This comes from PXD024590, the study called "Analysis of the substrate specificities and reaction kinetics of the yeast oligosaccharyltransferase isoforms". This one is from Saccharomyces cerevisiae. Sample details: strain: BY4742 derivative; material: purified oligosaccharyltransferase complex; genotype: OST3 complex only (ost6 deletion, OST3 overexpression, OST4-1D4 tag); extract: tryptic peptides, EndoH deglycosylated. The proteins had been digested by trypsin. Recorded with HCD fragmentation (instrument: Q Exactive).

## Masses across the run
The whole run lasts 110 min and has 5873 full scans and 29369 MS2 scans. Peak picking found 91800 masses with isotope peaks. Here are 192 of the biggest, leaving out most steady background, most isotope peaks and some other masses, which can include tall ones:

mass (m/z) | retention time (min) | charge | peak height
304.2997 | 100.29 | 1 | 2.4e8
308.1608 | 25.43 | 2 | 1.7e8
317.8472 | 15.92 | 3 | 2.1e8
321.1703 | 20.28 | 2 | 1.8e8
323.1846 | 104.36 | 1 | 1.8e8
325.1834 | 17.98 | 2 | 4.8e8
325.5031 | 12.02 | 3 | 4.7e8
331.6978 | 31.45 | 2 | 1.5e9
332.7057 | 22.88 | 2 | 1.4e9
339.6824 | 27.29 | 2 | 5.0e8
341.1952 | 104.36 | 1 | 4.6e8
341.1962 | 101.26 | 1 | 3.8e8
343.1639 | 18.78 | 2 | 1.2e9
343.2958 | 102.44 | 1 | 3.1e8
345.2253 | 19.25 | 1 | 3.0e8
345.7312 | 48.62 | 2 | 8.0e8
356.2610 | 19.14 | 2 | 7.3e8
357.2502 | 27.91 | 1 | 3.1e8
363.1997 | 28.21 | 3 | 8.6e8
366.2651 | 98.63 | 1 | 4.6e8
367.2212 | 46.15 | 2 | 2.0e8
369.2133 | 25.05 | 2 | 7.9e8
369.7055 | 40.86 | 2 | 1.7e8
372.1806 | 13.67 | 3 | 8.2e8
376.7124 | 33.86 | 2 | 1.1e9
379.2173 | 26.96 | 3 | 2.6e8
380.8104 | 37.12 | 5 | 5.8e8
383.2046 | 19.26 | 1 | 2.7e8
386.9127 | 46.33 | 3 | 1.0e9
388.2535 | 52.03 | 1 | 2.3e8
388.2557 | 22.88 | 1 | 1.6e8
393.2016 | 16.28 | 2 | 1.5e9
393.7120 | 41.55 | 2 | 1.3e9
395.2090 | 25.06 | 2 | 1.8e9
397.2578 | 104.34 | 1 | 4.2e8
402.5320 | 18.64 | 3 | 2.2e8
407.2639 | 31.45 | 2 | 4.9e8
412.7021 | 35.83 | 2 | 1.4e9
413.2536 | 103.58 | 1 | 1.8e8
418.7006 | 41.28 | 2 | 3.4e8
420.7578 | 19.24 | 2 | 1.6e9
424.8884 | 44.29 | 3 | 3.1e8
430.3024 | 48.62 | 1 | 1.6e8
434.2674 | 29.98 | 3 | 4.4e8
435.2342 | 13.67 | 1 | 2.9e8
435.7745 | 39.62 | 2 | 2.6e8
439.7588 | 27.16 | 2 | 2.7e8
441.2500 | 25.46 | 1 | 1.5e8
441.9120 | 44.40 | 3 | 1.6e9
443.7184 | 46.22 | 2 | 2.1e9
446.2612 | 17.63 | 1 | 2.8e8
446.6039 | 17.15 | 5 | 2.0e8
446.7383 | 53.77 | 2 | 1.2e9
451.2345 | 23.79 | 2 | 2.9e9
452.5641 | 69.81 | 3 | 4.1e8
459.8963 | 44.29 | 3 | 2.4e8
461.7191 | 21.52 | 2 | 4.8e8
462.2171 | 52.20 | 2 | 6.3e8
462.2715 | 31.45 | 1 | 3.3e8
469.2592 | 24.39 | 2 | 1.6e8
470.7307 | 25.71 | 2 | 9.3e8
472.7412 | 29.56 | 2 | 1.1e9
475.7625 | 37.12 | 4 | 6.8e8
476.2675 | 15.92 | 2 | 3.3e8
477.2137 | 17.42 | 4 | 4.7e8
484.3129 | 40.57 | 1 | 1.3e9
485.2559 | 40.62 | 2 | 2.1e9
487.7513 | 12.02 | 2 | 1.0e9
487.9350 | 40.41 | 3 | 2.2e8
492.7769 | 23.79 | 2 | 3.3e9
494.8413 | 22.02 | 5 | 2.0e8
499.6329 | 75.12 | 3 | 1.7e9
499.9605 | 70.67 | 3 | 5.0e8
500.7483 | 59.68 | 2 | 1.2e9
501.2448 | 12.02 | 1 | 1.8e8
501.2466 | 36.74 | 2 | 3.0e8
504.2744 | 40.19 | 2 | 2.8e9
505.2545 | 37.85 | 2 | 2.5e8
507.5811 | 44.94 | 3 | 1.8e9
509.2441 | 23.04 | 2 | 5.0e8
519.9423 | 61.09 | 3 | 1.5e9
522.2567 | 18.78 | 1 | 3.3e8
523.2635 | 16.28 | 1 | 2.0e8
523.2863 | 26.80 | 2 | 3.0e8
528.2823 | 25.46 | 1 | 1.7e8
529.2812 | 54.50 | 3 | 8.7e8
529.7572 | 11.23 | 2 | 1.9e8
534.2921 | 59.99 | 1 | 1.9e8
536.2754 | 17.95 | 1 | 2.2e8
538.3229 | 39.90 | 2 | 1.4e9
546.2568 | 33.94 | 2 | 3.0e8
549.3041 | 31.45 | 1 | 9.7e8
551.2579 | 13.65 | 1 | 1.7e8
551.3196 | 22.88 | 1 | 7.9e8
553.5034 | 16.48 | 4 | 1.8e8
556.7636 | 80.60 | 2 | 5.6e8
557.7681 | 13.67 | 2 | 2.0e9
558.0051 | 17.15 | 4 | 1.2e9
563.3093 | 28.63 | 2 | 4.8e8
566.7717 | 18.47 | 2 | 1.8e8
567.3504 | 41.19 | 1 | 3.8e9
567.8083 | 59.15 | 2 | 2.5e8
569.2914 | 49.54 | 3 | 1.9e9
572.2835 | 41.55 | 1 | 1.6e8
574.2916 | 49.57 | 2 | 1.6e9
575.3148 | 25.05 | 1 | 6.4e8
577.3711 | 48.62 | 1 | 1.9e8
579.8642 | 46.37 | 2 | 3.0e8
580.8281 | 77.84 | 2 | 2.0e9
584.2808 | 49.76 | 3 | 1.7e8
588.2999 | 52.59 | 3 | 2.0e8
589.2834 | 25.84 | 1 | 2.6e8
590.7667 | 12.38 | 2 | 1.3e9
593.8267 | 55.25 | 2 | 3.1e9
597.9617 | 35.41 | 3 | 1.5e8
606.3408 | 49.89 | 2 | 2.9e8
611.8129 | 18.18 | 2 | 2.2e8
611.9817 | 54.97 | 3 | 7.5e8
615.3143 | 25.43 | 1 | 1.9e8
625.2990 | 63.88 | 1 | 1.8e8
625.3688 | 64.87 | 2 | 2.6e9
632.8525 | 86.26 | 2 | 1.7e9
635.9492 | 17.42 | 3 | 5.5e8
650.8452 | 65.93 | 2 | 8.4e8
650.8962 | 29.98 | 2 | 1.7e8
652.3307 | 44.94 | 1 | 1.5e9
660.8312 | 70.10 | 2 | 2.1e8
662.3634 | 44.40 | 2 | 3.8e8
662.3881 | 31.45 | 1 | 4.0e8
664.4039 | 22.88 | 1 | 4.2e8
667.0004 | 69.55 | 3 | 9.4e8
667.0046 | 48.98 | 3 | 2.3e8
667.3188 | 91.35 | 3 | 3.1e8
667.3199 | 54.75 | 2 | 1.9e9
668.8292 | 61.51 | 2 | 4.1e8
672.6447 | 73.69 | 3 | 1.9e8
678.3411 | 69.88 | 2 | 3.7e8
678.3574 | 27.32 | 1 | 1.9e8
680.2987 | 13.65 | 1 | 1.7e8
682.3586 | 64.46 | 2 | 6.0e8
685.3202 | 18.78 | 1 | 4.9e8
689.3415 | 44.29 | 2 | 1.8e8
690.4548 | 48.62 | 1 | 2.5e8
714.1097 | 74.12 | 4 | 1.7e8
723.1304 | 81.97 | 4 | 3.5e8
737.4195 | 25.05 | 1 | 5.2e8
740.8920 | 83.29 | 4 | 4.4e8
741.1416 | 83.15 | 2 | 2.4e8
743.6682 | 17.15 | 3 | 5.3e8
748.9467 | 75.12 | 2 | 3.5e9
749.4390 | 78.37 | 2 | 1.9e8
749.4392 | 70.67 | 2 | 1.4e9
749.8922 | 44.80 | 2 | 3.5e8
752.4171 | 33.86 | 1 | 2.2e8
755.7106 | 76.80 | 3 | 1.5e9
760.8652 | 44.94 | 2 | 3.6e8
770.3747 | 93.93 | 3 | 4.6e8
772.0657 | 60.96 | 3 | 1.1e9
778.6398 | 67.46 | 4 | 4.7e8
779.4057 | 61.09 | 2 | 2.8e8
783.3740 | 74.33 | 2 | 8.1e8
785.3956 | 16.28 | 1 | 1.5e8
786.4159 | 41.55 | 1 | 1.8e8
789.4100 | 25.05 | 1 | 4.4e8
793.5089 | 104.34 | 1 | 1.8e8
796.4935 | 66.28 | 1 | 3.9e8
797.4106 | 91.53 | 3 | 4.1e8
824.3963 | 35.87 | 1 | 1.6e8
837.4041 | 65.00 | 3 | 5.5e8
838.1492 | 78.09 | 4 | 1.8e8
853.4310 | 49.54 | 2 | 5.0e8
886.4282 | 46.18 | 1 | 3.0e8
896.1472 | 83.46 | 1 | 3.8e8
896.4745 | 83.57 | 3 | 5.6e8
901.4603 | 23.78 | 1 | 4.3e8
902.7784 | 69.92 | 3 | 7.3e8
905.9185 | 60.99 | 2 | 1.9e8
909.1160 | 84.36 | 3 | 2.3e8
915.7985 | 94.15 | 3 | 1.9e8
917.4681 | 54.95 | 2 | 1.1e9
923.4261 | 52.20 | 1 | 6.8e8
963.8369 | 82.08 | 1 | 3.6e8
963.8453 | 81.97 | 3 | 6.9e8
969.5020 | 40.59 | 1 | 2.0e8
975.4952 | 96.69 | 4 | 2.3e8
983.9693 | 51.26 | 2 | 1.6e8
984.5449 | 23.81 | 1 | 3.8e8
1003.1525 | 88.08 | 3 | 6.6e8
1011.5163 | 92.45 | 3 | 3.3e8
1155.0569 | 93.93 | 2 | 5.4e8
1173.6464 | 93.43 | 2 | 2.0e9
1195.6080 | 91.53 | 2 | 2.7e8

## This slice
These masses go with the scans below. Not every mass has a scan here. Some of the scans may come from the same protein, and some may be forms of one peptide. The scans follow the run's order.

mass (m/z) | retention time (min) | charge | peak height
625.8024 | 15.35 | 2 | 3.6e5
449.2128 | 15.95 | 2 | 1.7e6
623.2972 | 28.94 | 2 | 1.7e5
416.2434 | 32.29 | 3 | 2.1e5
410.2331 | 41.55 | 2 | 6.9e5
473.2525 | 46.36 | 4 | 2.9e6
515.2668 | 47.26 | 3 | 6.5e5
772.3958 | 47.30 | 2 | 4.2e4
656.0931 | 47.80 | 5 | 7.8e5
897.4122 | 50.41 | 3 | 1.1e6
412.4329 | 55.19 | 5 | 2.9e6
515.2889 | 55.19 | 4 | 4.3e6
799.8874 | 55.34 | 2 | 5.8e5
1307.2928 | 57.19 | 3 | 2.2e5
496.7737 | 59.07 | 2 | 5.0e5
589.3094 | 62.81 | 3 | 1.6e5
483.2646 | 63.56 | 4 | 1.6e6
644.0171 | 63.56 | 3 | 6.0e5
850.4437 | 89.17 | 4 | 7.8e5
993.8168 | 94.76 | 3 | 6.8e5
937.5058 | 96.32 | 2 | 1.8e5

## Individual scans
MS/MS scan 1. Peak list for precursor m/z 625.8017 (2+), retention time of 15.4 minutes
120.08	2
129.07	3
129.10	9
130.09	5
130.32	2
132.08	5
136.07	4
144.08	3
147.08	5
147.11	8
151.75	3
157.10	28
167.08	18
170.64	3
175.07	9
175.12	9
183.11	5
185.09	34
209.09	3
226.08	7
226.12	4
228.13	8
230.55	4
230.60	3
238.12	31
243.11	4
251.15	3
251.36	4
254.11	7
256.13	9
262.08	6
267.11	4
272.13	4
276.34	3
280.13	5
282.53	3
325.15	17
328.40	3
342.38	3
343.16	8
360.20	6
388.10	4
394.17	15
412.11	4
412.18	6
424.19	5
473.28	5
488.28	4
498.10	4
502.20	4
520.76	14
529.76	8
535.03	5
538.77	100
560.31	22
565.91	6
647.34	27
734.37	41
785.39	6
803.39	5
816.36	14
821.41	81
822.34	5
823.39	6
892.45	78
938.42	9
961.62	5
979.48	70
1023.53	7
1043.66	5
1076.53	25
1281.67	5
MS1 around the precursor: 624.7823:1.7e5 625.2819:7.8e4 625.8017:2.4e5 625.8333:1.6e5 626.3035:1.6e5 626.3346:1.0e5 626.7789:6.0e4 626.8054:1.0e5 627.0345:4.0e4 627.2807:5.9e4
Matched peaks:
mz,ion
175.12,y1 +R
360.20,y3 +AN
473.28,y4 +L
560.31,y5 +S
647.34,y6 +S
734.37,y7 +S
821.41,y8 +S
892.45,y9 +A
979.48,y10 +S
1076.53,y11 +P
538.77,y11²⁺
175.07,b2 +SS
272.13,y2-NH3
529.76,y11-H2O²⁺
254.11,b3-H2O
412.18,b5-H2O
147.08,a2
157.10,internal SP-CO
167.08,internal SP-H2O
185.09,internal SP
238.12,internal PSA-H2O
256.13,internal PSA
343.16,internal SPSA
Leading candidate: SSPSASSSSLANR (prob. 99%)
Protein: Mannose 6-phosphate receptor-like protein 1 (MRL1, Q06815)

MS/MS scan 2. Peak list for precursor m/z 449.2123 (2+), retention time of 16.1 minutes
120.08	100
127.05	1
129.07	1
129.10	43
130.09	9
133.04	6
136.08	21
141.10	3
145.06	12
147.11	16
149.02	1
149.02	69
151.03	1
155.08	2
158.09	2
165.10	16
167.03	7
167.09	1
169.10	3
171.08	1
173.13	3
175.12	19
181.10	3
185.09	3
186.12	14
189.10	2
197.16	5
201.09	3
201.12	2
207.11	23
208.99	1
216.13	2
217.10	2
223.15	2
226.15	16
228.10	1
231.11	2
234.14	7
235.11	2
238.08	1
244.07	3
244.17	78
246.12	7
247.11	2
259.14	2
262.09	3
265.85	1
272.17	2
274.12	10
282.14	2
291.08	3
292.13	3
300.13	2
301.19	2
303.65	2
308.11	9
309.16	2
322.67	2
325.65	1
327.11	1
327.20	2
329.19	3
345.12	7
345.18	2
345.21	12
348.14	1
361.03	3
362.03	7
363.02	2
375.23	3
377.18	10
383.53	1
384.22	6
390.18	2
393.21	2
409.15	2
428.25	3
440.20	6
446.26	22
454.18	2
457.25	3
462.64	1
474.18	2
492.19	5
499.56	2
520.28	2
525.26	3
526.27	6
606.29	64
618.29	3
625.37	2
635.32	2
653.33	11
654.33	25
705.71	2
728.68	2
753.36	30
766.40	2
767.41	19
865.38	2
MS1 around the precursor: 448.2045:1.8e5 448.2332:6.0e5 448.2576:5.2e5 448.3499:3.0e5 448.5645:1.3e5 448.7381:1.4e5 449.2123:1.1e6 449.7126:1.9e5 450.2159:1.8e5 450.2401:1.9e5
Matched peaks:
mz,ion
147.11,y1 +K
244.17,y2 +P
345.21,y3 +T
446.26,y4 +T
606.29,y5 +C(cam)
303.65,y5²⁺
753.36,y6 +F
377.18,y6²⁺
145.06,b2 +GS
292.13,b3 +F
129.10,y1-H2O
130.09,y1-NH3
226.15,y2-H2O
327.20,y3-H2O
428.25,y4-H2O
127.05,b2-H2O
274.12,b3-H2O
440.20,prec-H2O²⁺
207.11,internal SF-CO
217.10,internal SF-H2O
235.11,internal SF
244.07,internal C(cam)T-H2O
262.09,internal C(cam)T
308.11,internal FC(cam)
409.15,internal FC(cam)T
120.08,imm. F
133.04,imm. C(cam)
Leading candidate: GSFC(cam)TTPK (prob. 99%)
Protein: Alpha-1,2-mannosyltransferase MNN5 (MNN5, P46982)

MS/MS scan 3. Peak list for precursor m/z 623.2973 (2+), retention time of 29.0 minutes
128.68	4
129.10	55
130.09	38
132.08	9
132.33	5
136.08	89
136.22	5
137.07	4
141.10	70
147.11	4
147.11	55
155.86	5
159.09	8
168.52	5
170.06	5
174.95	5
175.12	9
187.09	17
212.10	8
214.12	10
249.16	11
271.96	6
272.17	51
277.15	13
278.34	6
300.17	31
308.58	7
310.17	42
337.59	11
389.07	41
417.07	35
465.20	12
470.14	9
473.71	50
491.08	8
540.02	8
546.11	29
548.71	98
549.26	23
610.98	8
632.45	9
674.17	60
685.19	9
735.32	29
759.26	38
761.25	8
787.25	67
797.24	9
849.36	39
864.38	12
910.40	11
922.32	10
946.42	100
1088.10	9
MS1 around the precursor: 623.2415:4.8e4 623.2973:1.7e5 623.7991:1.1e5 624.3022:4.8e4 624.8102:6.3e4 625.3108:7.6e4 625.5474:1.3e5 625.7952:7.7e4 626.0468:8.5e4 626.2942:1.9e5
Matched peaks:
mz,ion
147.11,y1 +K
549.26,y6
735.32,y8 +GE
849.36,y9 +N
946.42,y10 +P
473.71,y10²⁺
300.17,b2 +LW
129.10,y1-H2O
130.09,y1-NH3
465.20,y10-NH3²⁺
272.17,a2
159.09,imm. W
Leading candidate: LWPNGEGNGSSK (prob. 90%)
Protein: Low-affinity glucose transporter HXT3 (HXT3, P32466)

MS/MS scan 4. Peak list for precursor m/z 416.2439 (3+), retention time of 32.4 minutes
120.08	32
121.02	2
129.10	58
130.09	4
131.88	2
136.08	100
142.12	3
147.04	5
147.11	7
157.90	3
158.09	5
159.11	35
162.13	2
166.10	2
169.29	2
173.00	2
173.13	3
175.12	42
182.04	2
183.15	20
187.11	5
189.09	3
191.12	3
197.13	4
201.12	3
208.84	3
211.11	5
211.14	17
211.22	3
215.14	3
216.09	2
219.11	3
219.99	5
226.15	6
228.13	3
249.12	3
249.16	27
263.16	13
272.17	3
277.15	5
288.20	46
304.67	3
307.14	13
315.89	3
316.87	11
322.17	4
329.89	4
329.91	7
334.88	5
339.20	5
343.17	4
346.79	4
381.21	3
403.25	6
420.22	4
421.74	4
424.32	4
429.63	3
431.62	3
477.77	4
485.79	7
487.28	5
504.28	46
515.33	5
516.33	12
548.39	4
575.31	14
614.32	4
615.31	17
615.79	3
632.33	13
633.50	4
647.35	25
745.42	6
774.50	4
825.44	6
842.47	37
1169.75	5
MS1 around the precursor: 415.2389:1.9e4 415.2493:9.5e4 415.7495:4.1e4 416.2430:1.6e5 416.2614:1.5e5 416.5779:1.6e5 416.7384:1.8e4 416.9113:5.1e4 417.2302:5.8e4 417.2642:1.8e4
Matched peaks:
mz,ion
175.12,y1 +R
288.20,y2 +I
504.28,y4 +SE
632.33,y5 +Q
745.42,y6 +L
842.47,y7 +P
421.74,y7²⁺
485.79,y8²⁺ +K
277.15,b2 +YI
158.09,y1-NH3
614.32,y5-H2O
615.31,y5-NH3
825.44,y7-NH3
249.16,a2
183.15,internal PL-CO
211.14,internal PL
226.15,internal KP
339.20,internal PLQ
136.08,imm. Y
Leading candidate: YIKPLQSEIR (prob. 99%)
Protein: Probable dolichyl-phosphate-mannose--protein mannosyltransferase 7 (PMT7, Q06644)

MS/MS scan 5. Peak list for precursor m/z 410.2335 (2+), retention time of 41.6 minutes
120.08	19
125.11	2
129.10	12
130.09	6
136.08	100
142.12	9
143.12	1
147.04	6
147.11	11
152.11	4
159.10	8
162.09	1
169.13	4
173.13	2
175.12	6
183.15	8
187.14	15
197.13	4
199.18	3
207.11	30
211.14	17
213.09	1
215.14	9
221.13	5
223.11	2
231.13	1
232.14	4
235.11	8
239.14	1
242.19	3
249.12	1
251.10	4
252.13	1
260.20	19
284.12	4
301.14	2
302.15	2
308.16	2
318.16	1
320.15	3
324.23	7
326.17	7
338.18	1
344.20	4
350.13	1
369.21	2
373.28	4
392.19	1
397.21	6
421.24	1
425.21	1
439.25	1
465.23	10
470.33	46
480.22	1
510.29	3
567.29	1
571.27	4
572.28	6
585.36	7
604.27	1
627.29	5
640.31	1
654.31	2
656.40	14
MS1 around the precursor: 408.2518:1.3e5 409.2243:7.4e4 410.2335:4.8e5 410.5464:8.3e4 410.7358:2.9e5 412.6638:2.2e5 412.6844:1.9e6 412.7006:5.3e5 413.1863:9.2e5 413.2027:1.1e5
Matched peaks:
mz,ion
147.11,y1 +K
260.20,y2 +L
373.28,y3 +L
470.33,y4 +P
585.36,y5 +D
656.40,y6 +A
235.11,b2 +YA
350.13,b3 +D
129.10,y1-H2O
130.09,y1-NH3
242.19,y2-H2O
207.11,a2
183.15,internal PL-CO
211.14,internal PL
213.09,internal DP
284.12,internal ADP
324.23,internal PLL
326.17,internal DPL
397.21,internal ADPL
439.25,internal DPLL
136.08,imm. Y
Leading candidate: YADPLLK (prob. 99%)
Protein: Mitochondrial inner membrane m-AAA protease component YTA12 (YTA12, P40341) (or a close relative)

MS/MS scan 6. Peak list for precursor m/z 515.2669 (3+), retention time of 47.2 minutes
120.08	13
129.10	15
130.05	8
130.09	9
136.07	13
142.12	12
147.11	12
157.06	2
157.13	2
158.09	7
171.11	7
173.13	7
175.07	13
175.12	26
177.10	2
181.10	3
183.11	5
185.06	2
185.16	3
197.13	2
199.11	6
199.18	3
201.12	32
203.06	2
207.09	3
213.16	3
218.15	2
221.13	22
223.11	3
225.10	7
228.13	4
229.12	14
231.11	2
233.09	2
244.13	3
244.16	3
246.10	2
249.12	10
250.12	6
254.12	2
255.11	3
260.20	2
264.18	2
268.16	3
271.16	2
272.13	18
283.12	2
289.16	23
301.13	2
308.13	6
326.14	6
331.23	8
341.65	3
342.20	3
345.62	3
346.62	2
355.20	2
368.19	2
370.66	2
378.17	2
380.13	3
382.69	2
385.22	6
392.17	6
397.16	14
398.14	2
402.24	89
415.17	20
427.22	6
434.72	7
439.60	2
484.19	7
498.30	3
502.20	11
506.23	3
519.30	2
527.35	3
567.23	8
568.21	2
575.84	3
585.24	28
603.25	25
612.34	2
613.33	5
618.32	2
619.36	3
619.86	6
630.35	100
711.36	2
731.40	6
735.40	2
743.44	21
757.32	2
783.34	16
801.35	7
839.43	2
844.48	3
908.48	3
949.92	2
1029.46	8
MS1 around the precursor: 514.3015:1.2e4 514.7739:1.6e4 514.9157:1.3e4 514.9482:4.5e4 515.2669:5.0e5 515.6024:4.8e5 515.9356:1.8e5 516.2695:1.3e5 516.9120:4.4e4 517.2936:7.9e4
Matched peaks:
mz,ion
175.12,y1 +R
289.16,y2 +N
402.24,y3 +I
630.35,y5 +DI
743.44,y6 +L
844.48,y7 +T
415.17,b3 +NYH
502.20,b4 +S
603.25,b5 +T
801.35,b7 +PT
1029.46,b9 +LD
158.09,y1-NH3
272.13,y2-NH3
385.22,y3-NH3
498.30,y4-NH3
612.34,y5-H2O
613.33,y5-NH3
397.16,b3-H2O
398.14,b3-NH3
484.19,b4-H2O
585.24,b5-H2O
341.65,b6-H2O²⁺
783.34,b7-H2O
392.17,b7-H2O²⁺
506.23,b9-H2O²⁺
250.12,a2
171.11,internal TP-CO
181.10,internal TP-H2O
199.11,internal TP
201.12,internal LD-CO
207.09,internal HS-H2O
225.10,internal HS
228.13,internal IN
229.12,internal LD
301.13,internal YH
308.13,internal HST-H2O
326.14,internal HST
342.20,internal LDI
427.22,internal PTLD
136.07,imm. Y
Leading candidate: NYHSTPTLDIINR (prob. 99%)
Protein: Beta-1,6-glucan synthesis-associated protein KEG1 (KEG1, P43614)

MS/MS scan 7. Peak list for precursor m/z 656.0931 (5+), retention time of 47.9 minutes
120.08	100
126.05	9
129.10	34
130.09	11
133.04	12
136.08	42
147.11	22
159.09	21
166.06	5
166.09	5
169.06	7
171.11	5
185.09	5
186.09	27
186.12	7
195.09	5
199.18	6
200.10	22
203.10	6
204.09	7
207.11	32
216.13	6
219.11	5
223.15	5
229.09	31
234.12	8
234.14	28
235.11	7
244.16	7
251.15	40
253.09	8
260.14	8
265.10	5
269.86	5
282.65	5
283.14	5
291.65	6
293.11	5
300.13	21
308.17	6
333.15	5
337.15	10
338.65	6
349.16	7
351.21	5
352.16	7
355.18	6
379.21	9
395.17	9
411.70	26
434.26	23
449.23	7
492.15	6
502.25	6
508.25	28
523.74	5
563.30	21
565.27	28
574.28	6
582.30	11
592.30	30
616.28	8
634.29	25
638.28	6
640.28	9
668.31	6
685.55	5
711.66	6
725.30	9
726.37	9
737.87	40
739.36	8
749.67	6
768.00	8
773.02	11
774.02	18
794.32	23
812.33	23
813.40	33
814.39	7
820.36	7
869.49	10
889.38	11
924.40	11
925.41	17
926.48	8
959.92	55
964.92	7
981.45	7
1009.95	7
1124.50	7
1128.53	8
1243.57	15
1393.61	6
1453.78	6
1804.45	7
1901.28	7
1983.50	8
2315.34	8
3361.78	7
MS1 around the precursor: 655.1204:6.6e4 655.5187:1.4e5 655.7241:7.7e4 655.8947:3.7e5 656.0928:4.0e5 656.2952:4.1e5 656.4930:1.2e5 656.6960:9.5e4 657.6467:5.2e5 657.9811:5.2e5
Matched peaks:
mz,ion
147.11,y1 +K
234.14,y2 +S
434.26,y4 +SL
563.30,y5 +E
726.37,y6 +Y
813.40,y7 +S
926.48,y8 +L
1128.53,y10 +SD
1243.57,y11 +D
820.36,y15²⁺
924.40,y17²⁺ +AH
959.92,y18²⁺ +A
640.28,y18³⁺
773.02,y22³⁺
251.15,b2 +LH
308.17,b3 +G
379.21,b4 +A
508.25,b5 +E
565.27,b6 +G
283.14,b6²⁺
725.30,b7 +C(cam)
812.33,b8 +S
129.10,y1-H2O
130.09,y1-NH3
216.13,y2-H2O
355.18,y6-NH3²⁺
794.32,b8-H2O
223.15,a2
351.21,a4
171.11,internal VA
186.09,internal AN
195.09,internal HG
207.11,internal SF-CO
219.11,internal FA
229.09,internal NN
235.11,internal SF
253.09,internal HD
293.11,internal YE
300.13,internal ANN
333.15,internal FAN
395.17,internal HGAE
120.08,imm. F
133.04,imm. C(cam)
136.08,imm. Y
Leading candidate: LHGAEGC(cam)SFANNVAAHDSGHDSDLSYESLSK isolated at M+1 (prob. 95%)
Protein: Alpha-1,2-mannosyltransferase MNN5 (MNN5, P46982)

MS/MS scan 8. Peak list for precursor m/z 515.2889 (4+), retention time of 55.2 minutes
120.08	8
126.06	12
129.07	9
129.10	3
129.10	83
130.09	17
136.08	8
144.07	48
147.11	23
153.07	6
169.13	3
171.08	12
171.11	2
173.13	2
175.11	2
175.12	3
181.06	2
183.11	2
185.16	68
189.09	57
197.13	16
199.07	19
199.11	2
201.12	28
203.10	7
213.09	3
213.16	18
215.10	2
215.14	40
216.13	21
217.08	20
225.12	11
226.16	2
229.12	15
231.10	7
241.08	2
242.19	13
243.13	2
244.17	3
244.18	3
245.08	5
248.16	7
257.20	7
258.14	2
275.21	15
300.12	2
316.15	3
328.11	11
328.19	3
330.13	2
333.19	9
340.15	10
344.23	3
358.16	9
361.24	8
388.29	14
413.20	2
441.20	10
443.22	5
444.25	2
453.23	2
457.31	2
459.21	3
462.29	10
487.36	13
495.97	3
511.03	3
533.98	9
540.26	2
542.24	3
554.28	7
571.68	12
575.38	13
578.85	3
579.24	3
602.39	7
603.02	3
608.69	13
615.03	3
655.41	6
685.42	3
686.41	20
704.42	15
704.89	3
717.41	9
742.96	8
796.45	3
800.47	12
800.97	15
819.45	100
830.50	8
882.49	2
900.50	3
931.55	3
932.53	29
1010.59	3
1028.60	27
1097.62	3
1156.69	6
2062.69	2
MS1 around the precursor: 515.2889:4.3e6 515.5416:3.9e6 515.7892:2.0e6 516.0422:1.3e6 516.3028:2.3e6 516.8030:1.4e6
Matched peaks:
mz,ion
147.11,y1 +K
275.21,y2 +K
388.29,y3 +L
487.36,y4 +V
244.18,y4²⁺
602.39,y5 +D
717.41,y6 +D
830.50,y7 +L
931.55,y8 +T
1028.60,y9 +P
1156.69,y10 +K
578.85,y10²⁺
686.41,y12²⁺ +SK
742.96,y13²⁺ +L
800.47,y14²⁺ +D
533.98,y14³⁺
571.68,y15³⁺ +I
217.08,b2 +DT
459.21,b4 +EI
129.10,y1-H2O
130.09,y1-NH3
257.20,y2-H2O
1010.59,y9-H2O
199.07,b2-H2O
328.11,b3-H2O
441.20,b4-H2O
443.22,b8-NH3²⁺
189.09,a2
511.03,prec-NH3⁴⁺
316.15,internal DLS
328.19,internal DVL
330.13,internal DDV
340.15,internal EID-H2O
344.23,internal SKK
358.16,internal EID
444.25,internal DLSK
457.31,internal LSKK
542.24,internal PTLDD
800.97,y14²⁺+i
Leading candidate: DTEIDLSKKPTLDDVLKK (prob. 99%)
Protein: Very-long-chain enoyl-CoA reductase (TSC13, Q99190)

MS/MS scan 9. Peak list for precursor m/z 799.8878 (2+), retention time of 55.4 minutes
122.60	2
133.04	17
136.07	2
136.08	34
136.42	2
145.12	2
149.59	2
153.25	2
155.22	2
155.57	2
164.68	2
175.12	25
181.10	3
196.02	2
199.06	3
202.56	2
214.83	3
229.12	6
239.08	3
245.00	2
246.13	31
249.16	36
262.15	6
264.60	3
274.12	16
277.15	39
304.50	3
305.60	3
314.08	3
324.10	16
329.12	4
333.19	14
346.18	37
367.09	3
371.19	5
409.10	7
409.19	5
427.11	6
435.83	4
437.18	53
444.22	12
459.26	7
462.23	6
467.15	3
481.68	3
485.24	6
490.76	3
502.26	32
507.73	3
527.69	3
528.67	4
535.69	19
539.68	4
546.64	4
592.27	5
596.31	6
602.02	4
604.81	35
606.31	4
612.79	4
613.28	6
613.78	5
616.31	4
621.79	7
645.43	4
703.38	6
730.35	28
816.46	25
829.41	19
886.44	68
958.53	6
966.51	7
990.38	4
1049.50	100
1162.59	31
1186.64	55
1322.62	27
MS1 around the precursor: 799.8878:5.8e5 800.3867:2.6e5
Matched peaks:
mz,ion
175.12,y1 +R
502.26,y4 +PTE
616.31,y5 +N
730.35,y6 +N
829.41,y7 +V
886.44,y8 +G
1049.50,y9 +Y
1162.59,y10 +I
1322.62,y11 +C(cam)
277.15,b2 +IY
437.18,b3 +C(cam)
485.24,y4-NH3
249.16,a2
409.19,a3
246.13,internal C(cam)I-CO
274.12,internal C(cam)I
324.10,internal YC(cam)
133.04,imm. C(cam)
136.08,imm. Y
Leading candidate: IYC(cam)IYGVNNPTER (prob. 99%)
Protein: Phospholipid:diacylglycerol acyltransferase (LRO1, P40345)

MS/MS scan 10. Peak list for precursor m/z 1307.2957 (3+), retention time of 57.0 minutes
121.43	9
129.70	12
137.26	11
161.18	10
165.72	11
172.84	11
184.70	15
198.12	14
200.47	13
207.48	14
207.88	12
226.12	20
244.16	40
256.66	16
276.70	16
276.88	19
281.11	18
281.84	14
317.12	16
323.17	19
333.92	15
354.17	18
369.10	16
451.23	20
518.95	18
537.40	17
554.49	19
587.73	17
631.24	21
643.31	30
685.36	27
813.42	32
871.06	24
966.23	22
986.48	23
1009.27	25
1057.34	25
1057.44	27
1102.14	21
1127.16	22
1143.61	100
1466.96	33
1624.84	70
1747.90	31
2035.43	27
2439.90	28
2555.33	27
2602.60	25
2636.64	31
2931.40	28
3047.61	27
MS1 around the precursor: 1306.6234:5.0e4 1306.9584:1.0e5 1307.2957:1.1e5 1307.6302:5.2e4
Matched peaks: none made
Leading candidate: not identified

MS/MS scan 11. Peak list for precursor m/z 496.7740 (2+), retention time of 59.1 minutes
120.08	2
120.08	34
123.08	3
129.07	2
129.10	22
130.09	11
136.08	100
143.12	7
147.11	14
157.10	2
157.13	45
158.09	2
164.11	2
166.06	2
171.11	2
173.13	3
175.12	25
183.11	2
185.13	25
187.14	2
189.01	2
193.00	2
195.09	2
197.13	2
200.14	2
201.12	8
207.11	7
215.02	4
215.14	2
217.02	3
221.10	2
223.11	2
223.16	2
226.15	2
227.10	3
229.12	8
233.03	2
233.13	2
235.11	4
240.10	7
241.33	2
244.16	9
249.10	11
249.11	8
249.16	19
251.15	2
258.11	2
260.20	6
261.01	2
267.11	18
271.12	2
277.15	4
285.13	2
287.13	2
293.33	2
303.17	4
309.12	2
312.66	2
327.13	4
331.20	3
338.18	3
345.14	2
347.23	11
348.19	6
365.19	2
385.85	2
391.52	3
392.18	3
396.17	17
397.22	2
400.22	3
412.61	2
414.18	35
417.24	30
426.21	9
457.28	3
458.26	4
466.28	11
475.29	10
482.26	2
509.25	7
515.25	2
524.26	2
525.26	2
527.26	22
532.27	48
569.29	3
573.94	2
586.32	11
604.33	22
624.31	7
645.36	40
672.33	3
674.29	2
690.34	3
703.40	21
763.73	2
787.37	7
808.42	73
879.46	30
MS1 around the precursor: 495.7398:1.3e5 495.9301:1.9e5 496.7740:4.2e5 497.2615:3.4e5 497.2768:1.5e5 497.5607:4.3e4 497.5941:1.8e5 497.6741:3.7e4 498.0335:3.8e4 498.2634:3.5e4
Matched peaks:
mz,ion
175.12,y1 +R
417.24,y3 +LE
532.27,y4 +D
645.36,y5 +L
808.42,y6 +Y
879.46,y7 +A
185.13,b2 +LA
348.19,b3 +Y
158.09,y1-NH3
287.13,y2-NH3
400.22,y3-NH3
515.25,y4-NH3
157.13,a2
201.12,internal LD-CO
207.11,internal AY-CO
229.12,internal LD
235.11,internal AY
249.16,internal YL-CO
277.15,internal YL
392.18,internal YLD
136.08,imm. Y
Leading candidate: LAYLDLER (prob. 99%)
Protein: Phospholipid:diacylglycerol acyltransferase (LRO1, P40345)

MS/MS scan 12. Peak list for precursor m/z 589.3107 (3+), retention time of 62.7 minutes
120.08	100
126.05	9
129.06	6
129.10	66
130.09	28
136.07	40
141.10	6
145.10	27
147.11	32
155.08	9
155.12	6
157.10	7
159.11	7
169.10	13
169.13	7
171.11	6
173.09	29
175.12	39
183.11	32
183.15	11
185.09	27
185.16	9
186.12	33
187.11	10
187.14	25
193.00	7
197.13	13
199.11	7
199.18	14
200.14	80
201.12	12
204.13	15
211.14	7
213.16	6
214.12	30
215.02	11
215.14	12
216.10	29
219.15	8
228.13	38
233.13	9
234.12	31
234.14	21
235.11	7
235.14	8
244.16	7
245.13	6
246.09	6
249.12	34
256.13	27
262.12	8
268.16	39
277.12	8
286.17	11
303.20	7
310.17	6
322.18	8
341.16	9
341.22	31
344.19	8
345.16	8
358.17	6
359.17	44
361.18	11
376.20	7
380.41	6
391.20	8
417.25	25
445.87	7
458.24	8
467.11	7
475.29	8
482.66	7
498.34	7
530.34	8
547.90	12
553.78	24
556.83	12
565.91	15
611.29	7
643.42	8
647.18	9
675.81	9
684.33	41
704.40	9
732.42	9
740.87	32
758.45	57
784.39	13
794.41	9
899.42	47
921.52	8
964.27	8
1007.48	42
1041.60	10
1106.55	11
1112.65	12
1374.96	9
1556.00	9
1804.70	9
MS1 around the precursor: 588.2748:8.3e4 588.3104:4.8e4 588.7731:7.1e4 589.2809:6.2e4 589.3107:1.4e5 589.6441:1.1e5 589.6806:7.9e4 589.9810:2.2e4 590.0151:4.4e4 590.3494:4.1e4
Matched peaks:
mz,ion
147.11,y1 +K
234.14,y2 +S
475.29,y4 +IQ
732.42,y6 +KE
1007.48,y8 +C(cam)D
1106.55,y9 +V
553.78,y9²⁺
684.33,y11²⁺ +NF
740.87,y12²⁺ +L
173.09,b2 +AT
286.17,b3 +L
129.10,y1-H2O
130.09,y1-NH3
344.19,y3-H2O
675.81,y11-NH3²⁺
155.08,b2-H2O
268.16,b3-H2O
145.10,a2
341.22,internal LLN
361.18,internal NFV
120.08,imm. F
Leading candidate: ATLLNFVC(cam)DKEIQSK (prob. 99%)
Protein: Mannose 6-phosphate receptor-like protein 1 (MRL1, Q06815)

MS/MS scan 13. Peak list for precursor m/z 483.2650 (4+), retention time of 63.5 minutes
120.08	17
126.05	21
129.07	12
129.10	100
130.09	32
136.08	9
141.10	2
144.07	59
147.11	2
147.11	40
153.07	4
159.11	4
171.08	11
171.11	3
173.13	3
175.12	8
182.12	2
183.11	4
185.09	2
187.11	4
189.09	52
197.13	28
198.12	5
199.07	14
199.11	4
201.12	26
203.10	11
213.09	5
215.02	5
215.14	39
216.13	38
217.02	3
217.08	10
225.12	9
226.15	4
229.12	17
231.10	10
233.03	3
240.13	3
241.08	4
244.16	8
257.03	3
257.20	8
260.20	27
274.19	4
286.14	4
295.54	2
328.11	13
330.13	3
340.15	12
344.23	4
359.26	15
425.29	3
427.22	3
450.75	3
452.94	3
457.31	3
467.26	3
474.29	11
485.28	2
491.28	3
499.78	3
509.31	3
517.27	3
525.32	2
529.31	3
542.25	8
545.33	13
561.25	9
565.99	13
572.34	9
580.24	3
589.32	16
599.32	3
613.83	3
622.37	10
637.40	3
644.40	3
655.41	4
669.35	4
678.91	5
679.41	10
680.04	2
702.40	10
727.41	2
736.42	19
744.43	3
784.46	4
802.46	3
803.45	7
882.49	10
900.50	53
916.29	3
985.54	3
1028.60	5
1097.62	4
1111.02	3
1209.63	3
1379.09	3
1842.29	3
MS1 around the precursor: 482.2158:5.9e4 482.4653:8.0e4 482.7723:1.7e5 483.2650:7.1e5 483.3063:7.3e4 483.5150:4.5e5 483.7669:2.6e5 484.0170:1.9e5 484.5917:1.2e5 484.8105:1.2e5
Compared with scan 8, this peptide measures about 128.10 Da lighter. The peaks in common include that scan's b2 and y1. Shifted by that mass: that scan's y3 to 260.20 (y2 here), y4 to 359.26 (y3 here), y5 to 474.29 (y4 here), y6 to 589.32 (y5 here), y7 to 702.40 (y6 here).
Matched peaks:
mz,ion
147.11,y1 +K
260.20,y2 +L
359.26,y3 +V
474.29,y4 +D
589.32,y5 +D
702.40,y6 +L
803.45,y7 +T
900.50,y8 +P
450.75,y8²⁺
1028.60,y9 +K
622.37,y11²⁺ +SK
678.91,y12²⁺ +L
452.94,y12³⁺
736.42,y13²⁺ +D
491.28,y13³⁺
217.08,b2 +DT
129.10,y1-H2O
130.09,y1-NH3
882.49,y8-H2O
727.41,y13-H2O²⁺
199.07,b2-H2O
328.11,b3-H2O
189.09,a2
330.13,internal DDV
344.23,internal SKK
427.22,internal PTLD
457.31,internal LSKK
542.25,internal PTLDD
Leading candidate: DTEIDLSKKPTLDDVLK (prob. 99%)
Protein: Very-long-chain enoyl-CoA reductase (TSC13, Q99190)

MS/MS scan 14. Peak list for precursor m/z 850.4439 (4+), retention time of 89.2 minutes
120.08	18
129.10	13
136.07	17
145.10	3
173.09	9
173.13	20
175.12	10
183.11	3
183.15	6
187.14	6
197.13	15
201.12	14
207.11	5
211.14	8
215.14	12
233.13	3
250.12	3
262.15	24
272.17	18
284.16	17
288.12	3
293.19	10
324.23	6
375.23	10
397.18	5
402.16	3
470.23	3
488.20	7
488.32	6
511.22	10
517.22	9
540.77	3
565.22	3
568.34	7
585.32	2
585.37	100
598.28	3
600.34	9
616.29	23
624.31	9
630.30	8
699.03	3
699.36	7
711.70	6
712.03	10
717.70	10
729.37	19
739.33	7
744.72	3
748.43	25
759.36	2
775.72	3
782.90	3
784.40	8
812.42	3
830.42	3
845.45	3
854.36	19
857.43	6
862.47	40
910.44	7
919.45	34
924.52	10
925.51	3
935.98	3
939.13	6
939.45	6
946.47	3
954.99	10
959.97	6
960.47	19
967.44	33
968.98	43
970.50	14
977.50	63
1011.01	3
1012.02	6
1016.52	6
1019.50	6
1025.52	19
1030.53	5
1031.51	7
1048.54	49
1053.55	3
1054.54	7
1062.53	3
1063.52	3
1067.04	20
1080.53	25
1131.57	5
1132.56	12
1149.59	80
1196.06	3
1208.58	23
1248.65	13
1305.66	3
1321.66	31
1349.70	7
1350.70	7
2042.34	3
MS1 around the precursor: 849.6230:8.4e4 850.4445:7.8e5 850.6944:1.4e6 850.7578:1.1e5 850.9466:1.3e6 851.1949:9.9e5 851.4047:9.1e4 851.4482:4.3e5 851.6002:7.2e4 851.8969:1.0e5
Matched peaks:
mz,ion
175.12,y1 +R
262.15,y2 +S
375.23,y3 +L
488.32,y4 +L
585.37,y5 +P
293.19,y5²⁺
748.43,y6 +Y
862.47,y7 +N
977.50,y8 +D
1048.54,y9 +A
1149.59,y10 +T
1248.65,y11 +V
1349.70,y12 +T
173.09,b2 +TA
397.18,b4 +SH
511.22,b5 +N
624.31,b6 +I
739.33,b7 +D
854.36,b8 +D
967.44,b9 +I
1080.53,b10 +L
540.77,b10²⁺
1208.58,b11 +Q
1321.66,b12 +L
782.90,b14²⁺ +KD
919.45,b17²⁺ +DTG
968.98,b18²⁺ +V
1025.52,b19²⁺ +I
717.70,b20³⁺ +T
784.40,b22³⁺ +VT
568.34,y5-NH3
845.45,y7-NH3
960.47,y8-NH3
1030.53,y9-H2O
1031.51,y9-NH3
1131.57,y10-H2O
1132.56,y10-NH3
910.44,b17-H2O²⁺
959.97,b18-H2O²⁺
1016.52,b19-H2O²⁺
1067.04,b20-H2O²⁺
145.10,a2
939.45,a9
173.13,internal TV-CO
183.11,internal TV-H2O
183.15,internal PL-CO
187.14,internal IT-CO
197.13,internal IT-H2O
201.12,internal TV
211.14,internal PL
215.14,internal IT
288.12,internal TAD
324.23,internal PLL
402.16,internal TADN
136.07,imm. Y
1350.70,y12+i
Leading candidate: TASHNIDDILQLKDDTGVITVTADNYPLLSR (prob. 99%)
Protein: Dolichyl-diphosphooligosaccharide--protein glycosyltransferase subunit OST6 (OST6, Q03723)

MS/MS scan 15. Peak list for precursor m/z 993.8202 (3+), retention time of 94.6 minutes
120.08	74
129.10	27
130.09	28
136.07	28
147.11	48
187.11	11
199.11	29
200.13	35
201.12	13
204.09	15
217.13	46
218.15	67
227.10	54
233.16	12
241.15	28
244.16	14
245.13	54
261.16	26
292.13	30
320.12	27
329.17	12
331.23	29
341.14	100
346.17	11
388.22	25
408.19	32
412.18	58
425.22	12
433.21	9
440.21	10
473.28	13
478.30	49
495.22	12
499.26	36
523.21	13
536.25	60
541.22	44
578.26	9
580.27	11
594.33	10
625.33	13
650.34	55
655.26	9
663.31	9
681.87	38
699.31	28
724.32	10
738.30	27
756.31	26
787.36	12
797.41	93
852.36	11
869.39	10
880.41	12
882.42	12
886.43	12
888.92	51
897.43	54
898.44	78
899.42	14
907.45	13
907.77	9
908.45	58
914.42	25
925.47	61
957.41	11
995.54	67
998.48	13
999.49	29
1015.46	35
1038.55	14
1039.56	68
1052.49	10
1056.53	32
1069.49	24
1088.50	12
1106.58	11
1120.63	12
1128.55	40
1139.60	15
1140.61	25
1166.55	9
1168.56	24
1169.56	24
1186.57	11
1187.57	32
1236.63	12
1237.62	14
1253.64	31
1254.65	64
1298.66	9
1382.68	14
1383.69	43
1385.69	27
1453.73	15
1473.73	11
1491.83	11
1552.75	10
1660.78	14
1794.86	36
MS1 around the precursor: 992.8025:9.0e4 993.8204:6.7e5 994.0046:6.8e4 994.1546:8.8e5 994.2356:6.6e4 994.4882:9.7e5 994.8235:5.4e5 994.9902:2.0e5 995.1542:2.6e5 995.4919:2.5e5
Matched peaks:
mz,ion
147.11,y1 +K
218.15,y2 +A
331.23,y3 +L
478.30,y4 +F
650.34,y6 +GD
797.41,y7 +F
925.47,y8 +Q
1038.55,y9 +L
1139.60,y10 +T
1253.64,y11 +N
1382.68,y12 +E
1453.73,y13 +A
897.43,y16²⁺ +PEN
1128.55,y20²⁺
433.21,b4
724.32,b6 +YQ
1186.57,b10
129.10,y1-H2O
130.09,y1-NH3
201.12,y2-NH3
908.45,y8-NH3
888.92,y16-NH3²⁺
578.26,b5-H2O
869.39,b7-H2O
1069.49,b9-H2O
1168.56,b10-H2O
320.12,internal FGD
341.14,internal PEN
408.19,internal PFY
412.18,internal PENA
440.21,internal VPEN
495.22,internal SPFY
536.25,internal PFYQ
541.22,internal PENAE
655.26,internal PENAEN
699.31,internal PFYQY
120.08,imm. F
136.07,imm. Y
1169.56,b10-H2O+i
Leading candidate: TSPFYQYSLVPENAENTLQFGDFLAK (prob. 99%)
Protein: Dolichyl-diphosphooligosaccharide--protein glycosyltransferase subunit OST6 (OST6, Q03723)

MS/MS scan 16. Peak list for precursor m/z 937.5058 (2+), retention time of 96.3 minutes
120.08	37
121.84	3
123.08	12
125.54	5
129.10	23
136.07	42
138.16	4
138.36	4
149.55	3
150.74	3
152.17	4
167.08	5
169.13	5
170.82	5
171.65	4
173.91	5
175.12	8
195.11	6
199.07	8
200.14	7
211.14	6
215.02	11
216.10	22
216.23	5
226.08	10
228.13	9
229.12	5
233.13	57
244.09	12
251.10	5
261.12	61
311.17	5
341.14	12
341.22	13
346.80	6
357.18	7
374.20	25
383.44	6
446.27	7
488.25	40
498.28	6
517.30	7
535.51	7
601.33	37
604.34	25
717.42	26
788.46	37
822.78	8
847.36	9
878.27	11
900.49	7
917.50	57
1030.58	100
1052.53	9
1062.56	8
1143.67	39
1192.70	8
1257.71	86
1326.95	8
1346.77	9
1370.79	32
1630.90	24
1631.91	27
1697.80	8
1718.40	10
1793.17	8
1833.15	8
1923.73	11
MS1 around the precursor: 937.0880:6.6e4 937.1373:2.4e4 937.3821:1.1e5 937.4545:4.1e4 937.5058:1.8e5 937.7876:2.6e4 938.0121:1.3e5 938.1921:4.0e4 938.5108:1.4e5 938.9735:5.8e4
Matched peaks:
mz,ion
175.12,y1 +R
446.27,y4 +TGL
517.30,y5 +A
604.34,y6 +S
717.42,y7 +L
788.46,y8 +A
917.50,y9 +E
1030.58,y10 +L
1143.67,y11 +I
1257.71,y12 +N
1370.79,y13 +I
1630.90,y15 +PY
244.09,b2 +NE
341.14,b3 +P
226.08,b2-H2O
216.10,a2
200.14,internal IN-CO
228.13,internal IN
233.13,internal PY-CO
261.12,internal PY
341.22,internal INI
374.20,internal PYI
488.25,internal PYIN
601.33,internal PYINI
136.07,imm. Y
1631.91,y15+i
Leading candidate: NEPYINILEALSATGLR (prob. 99%)
Protein: tRNA (guanine(26)-N(2))-dimethyltransferase, mitochondrial (TRM1, P15565)

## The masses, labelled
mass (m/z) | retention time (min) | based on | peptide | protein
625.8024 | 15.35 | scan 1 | SSPSASSSSLANR | MRL1
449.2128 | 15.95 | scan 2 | GSFC(cam)TTPK | MNN5
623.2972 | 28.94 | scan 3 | LWPNGEGNGSSK | HXT3
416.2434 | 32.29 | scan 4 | YIKPLQSEIR | PMT7
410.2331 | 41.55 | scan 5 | YADPLLK | YTA12 (or a close relative)
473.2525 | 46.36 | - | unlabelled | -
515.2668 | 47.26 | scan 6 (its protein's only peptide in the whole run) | NYHSTPTLDIINR | KEG1 (rests on one peptide)
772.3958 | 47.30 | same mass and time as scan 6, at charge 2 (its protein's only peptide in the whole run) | NYHSTPTLDIINR | KEG1 (rests on one peptide)
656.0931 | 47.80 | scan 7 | LHGAEGC(cam)SFANNVAAHDSGHDSDLSYESLSK isolated at M+1 | MNN5
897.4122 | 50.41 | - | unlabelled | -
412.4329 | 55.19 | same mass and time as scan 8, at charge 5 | DTEIDLSKKPTLDDVLKK | TSC13
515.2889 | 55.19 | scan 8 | DTEIDLSKKPTLDDVLKK | TSC13
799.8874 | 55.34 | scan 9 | IYC(cam)IYGVNNPTER | LRO1
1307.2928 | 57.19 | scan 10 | unlabelled | -
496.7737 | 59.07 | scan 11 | LAYLDLER | LRO1
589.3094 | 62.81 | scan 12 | ATLLNFVC(cam)DKEIQSK | MRL1
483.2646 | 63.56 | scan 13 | DTEIDLSKKPTLDDVLK | TSC13
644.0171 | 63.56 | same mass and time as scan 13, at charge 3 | DTEIDLSKKPTLDDVLK | TSC13
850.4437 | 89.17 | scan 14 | TASHNIDDILQLKDDTGVITVTADNYPLLSR | OST6
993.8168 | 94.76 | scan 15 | TSPFYQYSLVPENAENTLQFGDFLAK | OST6
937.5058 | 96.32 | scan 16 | NEPYINILEALSATGLR | TRM1

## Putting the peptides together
- Scans 1 and 12: 2 peptides of Mannose 6-phosphate receptor-like protein 1 (MRL1, Q06815). These scans cover residues 190-204 and 334-346 of its 381 residues.
- Scans 2 and 7: 2 peptides of Alpha-1,2-mannosyltransferase MNN5 (MNN5, P46982). These scans cover residues 78-108 and 535-542 of its 586 residues.
- Scans 8 and 13: 2 peptides of Very-long-chain enoyl-CoA reductase (TSC13, Q99190). These scans cover residues 14-31 of its 310 residues.
- Scans 9 and 11: 2 peptides of Phospholipid:diacylglycerol acyltransferase (LRO1, P40345). These scans cover residues 288-295 and 524-536 of its 661 residues.
- Scans 14 and 15: 2 peptides of Dolichyl-diphosphooligosaccharide--protein glycosyltransferase subunit OST6 (OST6, Q03723). These scans cover residues 25-55 and 147-172 of its 332 residues.